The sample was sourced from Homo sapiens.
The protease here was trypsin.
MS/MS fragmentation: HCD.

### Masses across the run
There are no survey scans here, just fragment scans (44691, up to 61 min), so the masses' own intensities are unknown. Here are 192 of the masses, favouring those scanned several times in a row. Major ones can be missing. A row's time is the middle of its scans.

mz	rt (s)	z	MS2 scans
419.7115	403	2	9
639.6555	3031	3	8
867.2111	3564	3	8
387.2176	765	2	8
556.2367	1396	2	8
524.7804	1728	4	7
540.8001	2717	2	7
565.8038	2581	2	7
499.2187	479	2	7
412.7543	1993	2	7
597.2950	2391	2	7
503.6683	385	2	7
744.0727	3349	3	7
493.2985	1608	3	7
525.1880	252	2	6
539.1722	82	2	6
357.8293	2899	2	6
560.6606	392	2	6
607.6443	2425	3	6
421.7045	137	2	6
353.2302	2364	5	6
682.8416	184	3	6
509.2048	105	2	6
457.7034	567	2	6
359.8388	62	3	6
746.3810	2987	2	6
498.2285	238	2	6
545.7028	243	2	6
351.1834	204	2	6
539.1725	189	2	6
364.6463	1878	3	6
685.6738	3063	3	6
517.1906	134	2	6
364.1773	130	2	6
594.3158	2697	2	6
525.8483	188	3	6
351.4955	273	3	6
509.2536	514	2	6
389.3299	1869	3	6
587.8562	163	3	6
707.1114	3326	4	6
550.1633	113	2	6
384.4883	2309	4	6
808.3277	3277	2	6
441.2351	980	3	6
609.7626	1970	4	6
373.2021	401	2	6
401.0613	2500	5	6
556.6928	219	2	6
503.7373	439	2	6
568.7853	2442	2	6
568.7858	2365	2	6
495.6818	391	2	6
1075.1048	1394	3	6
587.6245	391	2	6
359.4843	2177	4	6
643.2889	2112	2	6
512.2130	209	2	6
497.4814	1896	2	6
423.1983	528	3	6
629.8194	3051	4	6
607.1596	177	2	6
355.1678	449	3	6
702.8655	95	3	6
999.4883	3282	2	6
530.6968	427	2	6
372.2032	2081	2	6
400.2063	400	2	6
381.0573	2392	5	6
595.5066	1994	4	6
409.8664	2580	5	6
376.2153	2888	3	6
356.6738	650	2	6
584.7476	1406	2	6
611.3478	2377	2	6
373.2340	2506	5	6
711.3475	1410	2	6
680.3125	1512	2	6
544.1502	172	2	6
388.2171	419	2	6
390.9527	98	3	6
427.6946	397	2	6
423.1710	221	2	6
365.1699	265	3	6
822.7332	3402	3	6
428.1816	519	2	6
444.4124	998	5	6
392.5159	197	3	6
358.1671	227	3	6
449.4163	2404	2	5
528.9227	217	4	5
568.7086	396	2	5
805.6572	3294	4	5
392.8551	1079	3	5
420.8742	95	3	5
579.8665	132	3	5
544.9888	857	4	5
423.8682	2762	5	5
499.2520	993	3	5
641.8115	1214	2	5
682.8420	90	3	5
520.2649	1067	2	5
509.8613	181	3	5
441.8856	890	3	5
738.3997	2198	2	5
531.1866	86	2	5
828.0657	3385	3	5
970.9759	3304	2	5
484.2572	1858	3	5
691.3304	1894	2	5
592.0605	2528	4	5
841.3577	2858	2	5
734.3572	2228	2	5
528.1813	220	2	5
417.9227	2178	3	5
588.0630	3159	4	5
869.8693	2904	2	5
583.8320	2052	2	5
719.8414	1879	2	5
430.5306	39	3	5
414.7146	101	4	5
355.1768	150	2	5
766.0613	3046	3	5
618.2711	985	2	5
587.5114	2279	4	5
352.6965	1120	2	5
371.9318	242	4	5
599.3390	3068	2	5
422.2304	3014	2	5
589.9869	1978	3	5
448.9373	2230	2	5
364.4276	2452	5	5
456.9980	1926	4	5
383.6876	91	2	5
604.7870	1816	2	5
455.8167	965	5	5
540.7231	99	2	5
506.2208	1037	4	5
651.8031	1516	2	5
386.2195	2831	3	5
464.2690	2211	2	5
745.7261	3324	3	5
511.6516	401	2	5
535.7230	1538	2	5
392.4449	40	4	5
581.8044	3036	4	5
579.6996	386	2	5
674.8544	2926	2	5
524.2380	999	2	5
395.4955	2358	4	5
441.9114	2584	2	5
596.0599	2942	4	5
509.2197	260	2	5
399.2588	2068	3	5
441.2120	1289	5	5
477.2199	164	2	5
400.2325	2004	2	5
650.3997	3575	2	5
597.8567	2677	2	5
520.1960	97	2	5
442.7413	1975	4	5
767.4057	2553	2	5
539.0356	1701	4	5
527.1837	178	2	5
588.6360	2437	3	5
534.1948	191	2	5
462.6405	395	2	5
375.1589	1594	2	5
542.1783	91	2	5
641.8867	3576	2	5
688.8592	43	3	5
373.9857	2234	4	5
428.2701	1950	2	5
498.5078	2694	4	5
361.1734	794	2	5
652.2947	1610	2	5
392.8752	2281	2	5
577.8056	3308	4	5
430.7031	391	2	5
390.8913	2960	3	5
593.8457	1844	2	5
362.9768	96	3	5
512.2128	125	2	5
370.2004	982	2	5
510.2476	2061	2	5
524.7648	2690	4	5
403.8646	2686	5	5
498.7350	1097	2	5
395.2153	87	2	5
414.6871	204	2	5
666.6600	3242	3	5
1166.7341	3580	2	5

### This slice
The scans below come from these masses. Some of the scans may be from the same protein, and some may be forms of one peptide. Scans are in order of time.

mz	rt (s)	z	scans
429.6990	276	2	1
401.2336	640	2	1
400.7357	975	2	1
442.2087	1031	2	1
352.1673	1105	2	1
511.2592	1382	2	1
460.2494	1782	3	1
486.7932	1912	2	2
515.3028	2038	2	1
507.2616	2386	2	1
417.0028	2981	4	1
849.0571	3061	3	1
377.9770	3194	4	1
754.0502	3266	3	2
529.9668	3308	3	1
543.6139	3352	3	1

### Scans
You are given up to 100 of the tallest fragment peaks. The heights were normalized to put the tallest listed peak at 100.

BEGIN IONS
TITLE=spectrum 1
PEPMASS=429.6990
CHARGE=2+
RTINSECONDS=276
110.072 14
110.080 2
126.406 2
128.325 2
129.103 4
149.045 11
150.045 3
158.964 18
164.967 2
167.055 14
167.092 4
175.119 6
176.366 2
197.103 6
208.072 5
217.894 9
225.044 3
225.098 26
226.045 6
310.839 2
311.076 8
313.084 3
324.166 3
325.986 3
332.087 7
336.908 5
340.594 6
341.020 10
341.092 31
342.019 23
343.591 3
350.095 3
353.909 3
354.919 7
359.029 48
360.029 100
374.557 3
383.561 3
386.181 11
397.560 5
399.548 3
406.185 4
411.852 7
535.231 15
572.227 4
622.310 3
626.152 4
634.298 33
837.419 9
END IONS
Best match: SHVEC[Carbamidomethyl]AR 99%
Explained peaks:
110.072,H immonium
175.119,y1
197.103,a2
225.098,b2
324.166,b3
386.181,y6^2
406.185,y3
535.231,y4
634.298,y5

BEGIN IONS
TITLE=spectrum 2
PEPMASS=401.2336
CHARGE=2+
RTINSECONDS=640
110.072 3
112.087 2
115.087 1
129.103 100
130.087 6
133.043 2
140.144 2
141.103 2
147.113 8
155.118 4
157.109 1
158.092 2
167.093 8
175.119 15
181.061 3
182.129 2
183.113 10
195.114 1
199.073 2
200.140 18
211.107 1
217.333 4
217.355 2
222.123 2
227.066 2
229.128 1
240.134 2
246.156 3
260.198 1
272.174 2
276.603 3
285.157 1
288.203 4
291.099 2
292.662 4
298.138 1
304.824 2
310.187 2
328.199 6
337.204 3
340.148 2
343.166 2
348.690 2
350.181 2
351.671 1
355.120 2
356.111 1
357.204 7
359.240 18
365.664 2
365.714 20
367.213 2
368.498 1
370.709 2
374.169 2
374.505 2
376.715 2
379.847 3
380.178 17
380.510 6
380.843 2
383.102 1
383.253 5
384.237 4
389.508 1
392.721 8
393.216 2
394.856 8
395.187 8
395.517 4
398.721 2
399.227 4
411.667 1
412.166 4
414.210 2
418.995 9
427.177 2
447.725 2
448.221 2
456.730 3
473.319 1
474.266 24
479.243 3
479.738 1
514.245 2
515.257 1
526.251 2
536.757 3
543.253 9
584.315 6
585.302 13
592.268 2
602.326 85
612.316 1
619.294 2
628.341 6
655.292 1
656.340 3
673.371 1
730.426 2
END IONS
Best match: AKQDLAR 90%
Explained peaks:
112.087,R-NH3 immonium
157.109,y1-H2O
158.092,y1-NH3
175.119,y1
182.129,b2-H2O
183.113,b2-NH3
200.140,b2
229.128,y2-NH3
246.156,y2
292.662,y5-H2O^2
310.187,b3-H2O
328.199,b3
357.204,y6-NH3^2
359.240,y3
365.714,y6^2
392.721,precursor-NH3^2
474.266,y4
584.315,y5-H2O
585.302,y5-NH3
602.326,y5
730.426,y6

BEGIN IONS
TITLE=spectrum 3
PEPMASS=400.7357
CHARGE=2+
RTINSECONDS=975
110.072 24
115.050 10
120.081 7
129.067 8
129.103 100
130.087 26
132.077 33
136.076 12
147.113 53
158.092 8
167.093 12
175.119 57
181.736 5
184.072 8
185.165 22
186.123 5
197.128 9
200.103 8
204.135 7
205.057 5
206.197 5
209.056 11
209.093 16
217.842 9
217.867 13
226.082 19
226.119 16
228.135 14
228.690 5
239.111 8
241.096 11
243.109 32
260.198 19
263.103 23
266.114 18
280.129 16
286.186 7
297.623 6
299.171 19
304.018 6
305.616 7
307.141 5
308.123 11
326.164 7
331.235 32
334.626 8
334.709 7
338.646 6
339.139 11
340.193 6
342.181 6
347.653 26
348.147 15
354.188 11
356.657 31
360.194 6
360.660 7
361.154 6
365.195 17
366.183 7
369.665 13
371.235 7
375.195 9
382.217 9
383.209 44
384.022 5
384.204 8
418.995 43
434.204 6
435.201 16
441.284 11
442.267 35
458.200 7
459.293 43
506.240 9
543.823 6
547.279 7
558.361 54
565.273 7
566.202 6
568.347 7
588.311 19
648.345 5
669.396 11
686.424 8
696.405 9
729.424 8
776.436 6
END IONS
Best match: NQVQALK 99%
Explained peaks:
129.103,y1-H2O
130.087,y1-NH3
147.113,y1
226.082,b2-NH3
243.109,b2
260.198,y2
299.171,internal VQA
331.235,y3
342.181,b3
441.284,y4-H2O
442.267,y4-NH3
459.293,y4
558.361,y5
669.396,y6-NH3
686.424,y6

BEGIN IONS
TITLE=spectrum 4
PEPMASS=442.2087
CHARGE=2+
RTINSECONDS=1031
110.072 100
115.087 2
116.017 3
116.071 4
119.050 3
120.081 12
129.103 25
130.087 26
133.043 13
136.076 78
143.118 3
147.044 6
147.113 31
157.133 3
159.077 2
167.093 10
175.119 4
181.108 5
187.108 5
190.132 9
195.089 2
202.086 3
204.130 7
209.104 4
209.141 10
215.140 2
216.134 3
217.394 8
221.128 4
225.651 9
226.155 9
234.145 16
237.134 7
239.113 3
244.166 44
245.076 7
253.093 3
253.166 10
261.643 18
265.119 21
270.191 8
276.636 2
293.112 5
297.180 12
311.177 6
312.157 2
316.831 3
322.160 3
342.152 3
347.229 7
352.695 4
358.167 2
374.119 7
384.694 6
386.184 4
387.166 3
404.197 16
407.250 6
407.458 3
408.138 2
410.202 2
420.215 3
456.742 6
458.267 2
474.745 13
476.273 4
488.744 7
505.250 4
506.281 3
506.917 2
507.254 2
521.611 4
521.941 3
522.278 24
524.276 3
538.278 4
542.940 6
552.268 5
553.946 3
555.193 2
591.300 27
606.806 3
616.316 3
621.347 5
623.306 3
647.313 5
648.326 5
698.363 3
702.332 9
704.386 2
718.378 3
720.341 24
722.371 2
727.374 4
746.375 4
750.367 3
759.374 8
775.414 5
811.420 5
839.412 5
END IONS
Best match: YEDEISK 99%
Explained peaks:
129.103,y1-H2O
130.087,y1-NH3
136.076,Y immonium
147.113,y1
216.134,y2-H2O
234.145,y2
265.119,a2
293.112,b2
347.229,y3
374.119,internal EDE
408.138,b3
458.267,y4-H2O
476.273,y4
591.300,y5
702.332,y6-H2O
720.341,y6

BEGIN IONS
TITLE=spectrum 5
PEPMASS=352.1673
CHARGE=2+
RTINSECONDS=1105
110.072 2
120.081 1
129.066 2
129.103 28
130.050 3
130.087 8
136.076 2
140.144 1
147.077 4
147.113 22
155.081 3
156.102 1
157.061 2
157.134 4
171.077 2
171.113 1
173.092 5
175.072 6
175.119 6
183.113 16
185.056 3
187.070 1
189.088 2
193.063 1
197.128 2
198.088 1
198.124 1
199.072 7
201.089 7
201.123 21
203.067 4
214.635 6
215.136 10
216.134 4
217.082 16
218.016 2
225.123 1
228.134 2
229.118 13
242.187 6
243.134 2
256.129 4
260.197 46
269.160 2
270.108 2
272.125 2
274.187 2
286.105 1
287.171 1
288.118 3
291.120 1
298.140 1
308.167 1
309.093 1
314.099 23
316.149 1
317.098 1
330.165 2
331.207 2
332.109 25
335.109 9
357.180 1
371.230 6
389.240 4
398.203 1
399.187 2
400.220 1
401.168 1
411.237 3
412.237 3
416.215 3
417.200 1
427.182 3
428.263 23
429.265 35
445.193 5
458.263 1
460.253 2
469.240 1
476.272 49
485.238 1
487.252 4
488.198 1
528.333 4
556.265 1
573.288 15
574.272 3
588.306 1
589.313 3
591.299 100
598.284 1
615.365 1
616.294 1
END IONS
Best match: ESAGDPK 90%
Explained peaks:
129.103,y1-H2O
130.087,y1-NH3
147.113,y1
189.088,a2
199.072,b2-H2O
217.082,b2
270.108,b3-H2O
288.118,b3
398.203,y4-H2O
399.187,y4-NH3
416.215,y4
469.240,y5-H2O
487.252,y5

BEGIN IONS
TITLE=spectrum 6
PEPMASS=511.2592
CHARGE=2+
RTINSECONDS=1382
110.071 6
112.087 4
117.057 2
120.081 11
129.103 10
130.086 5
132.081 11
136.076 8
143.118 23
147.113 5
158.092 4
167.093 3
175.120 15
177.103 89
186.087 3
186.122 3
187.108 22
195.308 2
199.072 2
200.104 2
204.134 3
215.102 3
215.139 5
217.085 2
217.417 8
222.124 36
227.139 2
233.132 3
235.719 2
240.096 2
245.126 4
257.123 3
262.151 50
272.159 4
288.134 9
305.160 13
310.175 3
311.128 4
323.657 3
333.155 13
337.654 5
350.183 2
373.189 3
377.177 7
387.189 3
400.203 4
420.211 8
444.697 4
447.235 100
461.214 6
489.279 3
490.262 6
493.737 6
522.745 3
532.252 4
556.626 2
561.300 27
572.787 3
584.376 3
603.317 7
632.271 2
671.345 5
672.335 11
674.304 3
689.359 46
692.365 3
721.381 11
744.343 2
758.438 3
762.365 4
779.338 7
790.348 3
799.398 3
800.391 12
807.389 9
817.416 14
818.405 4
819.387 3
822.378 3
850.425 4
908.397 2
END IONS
Best match: [Carbamidomethyl]-FQQAIDSR 85%
Explained peaks:
112.087,R-NH3 immonium
120.081,F immonium
158.092,y1-NH3
175.120,y1
177.103,a1
200.104,internal QA
245.126,y2-NH3
257.123,internal QQ
262.151,y2
305.160,a2
333.155,b2
377.177,y3
387.189,internal AIDS
400.203,y7-H2O^2
461.214,b3
490.262,y4
532.252,b4
561.300,y5
671.345,y6-H2O
672.335,y6-NH3
689.359,y6
800.391,y7-NH3
817.416,y7

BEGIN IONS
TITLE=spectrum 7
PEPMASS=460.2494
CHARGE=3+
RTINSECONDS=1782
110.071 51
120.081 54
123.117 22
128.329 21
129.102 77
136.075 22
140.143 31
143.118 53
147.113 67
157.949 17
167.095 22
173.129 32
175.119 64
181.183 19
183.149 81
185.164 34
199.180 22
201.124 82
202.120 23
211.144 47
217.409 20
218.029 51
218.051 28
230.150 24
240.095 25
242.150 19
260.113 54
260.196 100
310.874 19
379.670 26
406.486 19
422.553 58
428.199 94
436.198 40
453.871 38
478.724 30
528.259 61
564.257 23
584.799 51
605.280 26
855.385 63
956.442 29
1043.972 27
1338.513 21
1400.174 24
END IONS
Best match: LPLVTPH[Carbamidomethyl]TQC[Carbamidomethyl]R 90%
Explained peaks:
110.071,H immonium
175.119,y1
183.149,a2
211.144,b2
379.670,y5^2
422.553,y10^3
428.199,y6^2
478.724,y7^2
528.259,y8^2
564.257,y4
584.799,y9^2
855.385,y6
956.442,y7

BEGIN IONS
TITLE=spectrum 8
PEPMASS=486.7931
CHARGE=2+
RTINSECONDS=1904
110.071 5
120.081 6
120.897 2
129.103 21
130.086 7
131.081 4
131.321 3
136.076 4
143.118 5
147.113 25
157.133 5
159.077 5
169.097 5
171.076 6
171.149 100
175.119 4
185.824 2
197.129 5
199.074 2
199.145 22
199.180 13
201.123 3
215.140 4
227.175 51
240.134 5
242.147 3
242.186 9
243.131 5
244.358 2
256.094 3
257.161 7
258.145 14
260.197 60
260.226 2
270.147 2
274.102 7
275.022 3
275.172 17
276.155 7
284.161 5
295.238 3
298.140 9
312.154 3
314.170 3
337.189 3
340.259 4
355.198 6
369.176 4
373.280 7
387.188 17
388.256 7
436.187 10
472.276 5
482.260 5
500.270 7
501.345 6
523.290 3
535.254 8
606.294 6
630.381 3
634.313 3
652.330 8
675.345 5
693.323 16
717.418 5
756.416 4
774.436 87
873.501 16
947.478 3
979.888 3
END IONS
Best match: VVGSELIQK 99%
Explained peaks:
129.103,y1-H2O
130.086,y1-NH3
147.113,y1
171.149,a2
199.145,b2
199.180,internal LI-CO
227.175,internal LI
256.094,internal GSE-H2O
257.161,y2-H2O
258.145,y2-NH3
274.102,internal GSE
275.172,y2
387.188,internal GSEL
388.256,y3
501.345,y4
630.381,y5
717.418,y6
774.436,y7
873.501,y8

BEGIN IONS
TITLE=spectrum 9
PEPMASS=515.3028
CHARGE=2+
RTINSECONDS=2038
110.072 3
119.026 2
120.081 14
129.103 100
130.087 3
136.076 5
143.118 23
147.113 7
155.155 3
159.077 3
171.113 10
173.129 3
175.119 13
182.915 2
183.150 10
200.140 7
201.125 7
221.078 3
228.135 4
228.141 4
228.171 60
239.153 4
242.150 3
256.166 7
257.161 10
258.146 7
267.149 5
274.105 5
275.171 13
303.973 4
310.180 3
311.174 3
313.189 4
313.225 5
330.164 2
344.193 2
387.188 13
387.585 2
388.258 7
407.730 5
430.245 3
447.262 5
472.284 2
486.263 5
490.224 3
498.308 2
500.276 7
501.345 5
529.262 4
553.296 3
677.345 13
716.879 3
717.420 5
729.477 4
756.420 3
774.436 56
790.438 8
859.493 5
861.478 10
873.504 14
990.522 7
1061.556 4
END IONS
Against scan 8, this peptide measures about 57.02 Da heavier. Shared peaks include that scan's y1, y2, y3, y4, y6, y7 and y8. Moved by the same mass: that scan's b2 to 256.166.
Best match: [Carbamidomethyl]-VVGSELIQK 85%
Explained peaks:
129.103,a1
130.087,y1-NH3
147.113,y1
228.171,a2
242.150,internal IQ
256.166,b2
257.161,y2-H2O
258.146,y2-NH3
274.105,internal GSE
275.171,y2
313.189,b3
330.164,internal SEL
387.188,internal GSEL
388.258,y3
501.345,y4
529.262,b5
717.420,y6
756.420,y7-H2O
774.436,y7
873.504,y8

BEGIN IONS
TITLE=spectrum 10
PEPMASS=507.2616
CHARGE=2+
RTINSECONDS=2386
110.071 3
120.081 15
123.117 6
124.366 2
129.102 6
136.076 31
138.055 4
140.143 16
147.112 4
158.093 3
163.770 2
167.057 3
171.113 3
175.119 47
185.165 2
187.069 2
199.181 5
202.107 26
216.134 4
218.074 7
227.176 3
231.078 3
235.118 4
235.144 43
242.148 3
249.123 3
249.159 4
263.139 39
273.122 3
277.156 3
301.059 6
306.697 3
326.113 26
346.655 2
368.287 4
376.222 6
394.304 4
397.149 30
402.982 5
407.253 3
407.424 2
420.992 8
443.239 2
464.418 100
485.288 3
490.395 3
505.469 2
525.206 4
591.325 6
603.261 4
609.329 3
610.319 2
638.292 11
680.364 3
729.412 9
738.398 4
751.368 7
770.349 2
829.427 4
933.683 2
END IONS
Best match: VYIIQAC[Trioxidation]R 90%
Explained peaks:
136.076,Y immonium
158.093,y1-NH3
175.119,y1
199.181,internal II-CO
227.176,internal II
235.144,a2
242.148,internal IQ
249.159,internal YI-CO
263.139,b2
277.156,internal YI
326.113,y2
376.222,b3
397.149,y3
525.206,y4
638.292,y5
751.368,y6

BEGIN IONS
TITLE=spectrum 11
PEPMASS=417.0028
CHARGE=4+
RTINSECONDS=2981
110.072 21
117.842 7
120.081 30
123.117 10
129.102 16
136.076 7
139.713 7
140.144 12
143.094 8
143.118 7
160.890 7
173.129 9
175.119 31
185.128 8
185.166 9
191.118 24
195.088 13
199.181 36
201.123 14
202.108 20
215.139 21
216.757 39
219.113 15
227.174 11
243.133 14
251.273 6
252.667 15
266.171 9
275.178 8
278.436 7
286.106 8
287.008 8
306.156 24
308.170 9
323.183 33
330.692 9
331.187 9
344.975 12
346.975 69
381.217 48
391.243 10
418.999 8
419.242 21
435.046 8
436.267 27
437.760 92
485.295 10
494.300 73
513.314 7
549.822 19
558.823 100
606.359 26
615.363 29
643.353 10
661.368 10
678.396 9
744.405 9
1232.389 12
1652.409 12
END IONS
Best match: KGHILELLTEVTRR 99%
Explained peaks:
110.072,H immonium
173.129,internal VT-CO
175.119,y1
195.088,internal GH
199.181,internal IL-CO
201.123,internal VT
215.139,internal LT
227.174,internal IL
243.133,internal LE
266.171,y4^2
275.178,b5^2
306.156,b3-NH3
308.170,internal GHI
323.183,b3
330.692,y5^2
331.187,b6-NH3^2
381.217,y6^2
419.242,b4-NH3
436.267,b4
437.760,y7^2
485.295,y8-H2O^2
494.300,y8^2
549.822,y9-H2O^2
558.823,y9^2
606.359,y10-H2O^2
615.363,y10^2
643.353,y5-NH3
661.368,b6-NH3
678.396,b6
744.405,y6-NH3

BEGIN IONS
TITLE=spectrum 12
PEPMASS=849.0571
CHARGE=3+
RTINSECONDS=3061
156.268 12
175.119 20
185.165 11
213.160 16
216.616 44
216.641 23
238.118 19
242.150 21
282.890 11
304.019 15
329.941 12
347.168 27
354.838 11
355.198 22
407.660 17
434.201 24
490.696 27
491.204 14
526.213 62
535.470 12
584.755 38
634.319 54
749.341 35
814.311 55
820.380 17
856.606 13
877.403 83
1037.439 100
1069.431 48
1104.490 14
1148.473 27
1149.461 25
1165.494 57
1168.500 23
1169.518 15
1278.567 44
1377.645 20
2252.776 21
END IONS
Best match: VM[Oxidation]EM[Oxidation]YQPSAVVLQC[Carbamidomethyl]GADSLSGDR 99%
Explained peaks:
175.119,y1
185.165,internal VL-CO
213.160,internal VL
242.150,internal LQ
347.168,y3
355.198,internal PSAV
434.201,y4
634.319,y6
749.341,y7
814.311,b6
820.380,y8
877.403,y9
1037.439,y10
1069.431,b9
1148.473,y11-NH3
1165.494,y11
1168.500,b10
1278.567,y12
1377.645,y13

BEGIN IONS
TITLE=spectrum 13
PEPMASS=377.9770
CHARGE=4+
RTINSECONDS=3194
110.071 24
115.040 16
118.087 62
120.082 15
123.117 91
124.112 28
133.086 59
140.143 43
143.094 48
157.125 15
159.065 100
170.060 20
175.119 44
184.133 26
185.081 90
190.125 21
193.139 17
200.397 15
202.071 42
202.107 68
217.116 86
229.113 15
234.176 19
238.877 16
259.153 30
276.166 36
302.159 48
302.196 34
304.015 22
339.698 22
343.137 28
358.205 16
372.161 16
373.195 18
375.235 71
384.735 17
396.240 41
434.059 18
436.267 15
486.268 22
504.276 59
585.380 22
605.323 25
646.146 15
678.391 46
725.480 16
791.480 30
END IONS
Compared with scan 11, this peptide measures about 156.10 Da lighter. Shared peaks include scan 11's b4, b6 and y1.
Best match: KGHILELLTEVTR 99%
Explained peaks:
110.071,H immonium
175.119,y1
276.166,y2
302.196,b8^3
339.698,b6^2
358.205,y3-NH3
375.235,y3
396.240,b7^2
436.267,b4
486.268,y4-H2O
504.276,y4
605.323,y5
678.391,b6
791.480,b7

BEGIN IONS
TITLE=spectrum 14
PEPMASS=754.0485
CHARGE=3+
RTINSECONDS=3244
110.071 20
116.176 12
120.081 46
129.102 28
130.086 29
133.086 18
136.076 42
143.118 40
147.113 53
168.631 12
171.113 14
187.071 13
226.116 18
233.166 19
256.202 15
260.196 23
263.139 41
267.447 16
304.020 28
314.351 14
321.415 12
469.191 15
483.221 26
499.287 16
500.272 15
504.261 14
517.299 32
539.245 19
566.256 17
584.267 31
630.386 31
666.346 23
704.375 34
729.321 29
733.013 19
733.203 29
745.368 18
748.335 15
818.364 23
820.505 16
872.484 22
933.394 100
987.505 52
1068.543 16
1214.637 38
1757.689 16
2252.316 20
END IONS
Best match: [Carbamidomethyl]-APQETYADIGGLDNQIQEIK 55%; APQE[Carbamidomethyl]TYADIGGLDNQIQEIK 10%
Explained peaks under the best match:
129.102,y1-H2O
130.086,y1-NH3
136.076,Y immonium
143.118,internal IG-CO
147.113,y1
171.113,internal IG
187.071,internal AD
226.116,b2
260.196,y2
483.221,b4
499.287,y4-H2O
500.272,y4-NH3
517.299,y4
566.256,b5-H2O
584.267,b5
630.386,y5
729.321,b6-H2O
818.364,b7
872.484,y7
933.394,b8
987.505,y8
1214.637,y11

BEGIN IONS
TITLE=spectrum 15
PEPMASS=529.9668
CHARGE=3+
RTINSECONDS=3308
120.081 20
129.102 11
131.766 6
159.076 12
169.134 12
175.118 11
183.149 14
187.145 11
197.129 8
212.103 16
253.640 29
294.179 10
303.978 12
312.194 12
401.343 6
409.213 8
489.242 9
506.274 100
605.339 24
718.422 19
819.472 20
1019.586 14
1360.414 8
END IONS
Best match: GTAEPITVTIVPAYR 99%
Explained peaks:
159.076,b2
169.134,internal VP-CO
175.118,y1
197.129,internal VP
212.103,b3-H2O
253.640,y4^2
489.242,y4-NH3
506.274,y4
605.339,y5
718.422,y6
819.472,y7
1019.586,y9

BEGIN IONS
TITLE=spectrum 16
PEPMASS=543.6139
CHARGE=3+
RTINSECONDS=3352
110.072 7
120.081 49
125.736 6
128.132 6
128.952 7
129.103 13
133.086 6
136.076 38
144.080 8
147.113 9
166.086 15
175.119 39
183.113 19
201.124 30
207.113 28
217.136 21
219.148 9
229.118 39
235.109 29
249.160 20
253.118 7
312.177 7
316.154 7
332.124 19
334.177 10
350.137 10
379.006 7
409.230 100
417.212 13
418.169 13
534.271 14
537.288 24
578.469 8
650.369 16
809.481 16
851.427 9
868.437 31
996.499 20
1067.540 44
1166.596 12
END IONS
Best match: LDSFVAQW[Dioxidation]LQPHR 90%
Explained peaks:
110.072,H immonium
120.081,F immonium
175.119,y1
201.124,a2
207.113,internal SF-CO
229.118,b2
235.109,internal SF
312.177,y2
316.154,b3
332.124,internal DSF-H2O
334.177,internal SFV
350.137,internal DSF
409.230,y3
418.169,internal AQW[Dioxidation]
534.271,y8^2
537.288,y4
650.369,y5
851.427,y6-NH3
868.437,y6
996.499,y7
1067.540,y8
1166.596,y9

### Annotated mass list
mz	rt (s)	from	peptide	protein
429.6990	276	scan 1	SHVEC[Carbamidomethyl]AR	SMU1
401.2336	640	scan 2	AKQDLAR	-
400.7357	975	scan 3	NQVQALK	POLE2
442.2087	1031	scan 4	YEDEISK	KRT80 (or a close relative), a contaminant
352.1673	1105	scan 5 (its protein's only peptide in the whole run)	ESAGDPK	CCDC168 (rests on one peptide)
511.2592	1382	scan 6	[Carbamidomethyl]-FQQAIDSR	CASP14, a contaminant
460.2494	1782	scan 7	LPLVTPH[Carbamidomethyl]TQC[Carbamidomethyl]R	PSMC1
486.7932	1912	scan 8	VVGSELIQK	PSMC1
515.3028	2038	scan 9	[Carbamidomethyl]-VVGSELIQK	PSMC1
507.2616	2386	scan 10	VYIIQAC[Trioxidation]R	CASP14, a contaminant
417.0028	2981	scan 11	KGHILELLTEVTRR	CASP14, a contaminant
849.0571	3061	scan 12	VM[Oxidation]EM[Oxidation]YQPSAVVLQC[Carbamidomethyl]GADSLSGDR	HDAC2
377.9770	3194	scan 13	KGHILELLTEVTR	CASP14, a contaminant
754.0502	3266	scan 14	[Carbamidomethyl]-APQETYADIGGLDNQIQEIK (uncertain)	PSMC1, if the peptide is right
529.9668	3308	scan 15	GTAEPITVTIVPAYR	OASL
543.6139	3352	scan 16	LDSFVAQW[Dioxidation]LQPHR	OASL

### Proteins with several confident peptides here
- Scans 6, 10, 11 and 13: 4 peptides of Caspase-14 (CASP14, P31944), a common contaminant. These scans cover residues 68-75, 126-133 and 199-212 of its 242 residues.
- Scans 7, 8 and 9: 2 peptides of 26S proteasome regulatory subunit 4 (PSMC1, P62191). These scans cover residues 49-59 and 250-258 of its 440 residues. Scan 14 may belong here too.
- Scans 15 and 16: 2 peptides of 2'-5'-oligoadenylate synthase-like protein (OASL, Q15646). These scans cover residues 15-27 and 144-158 of its 514 residues.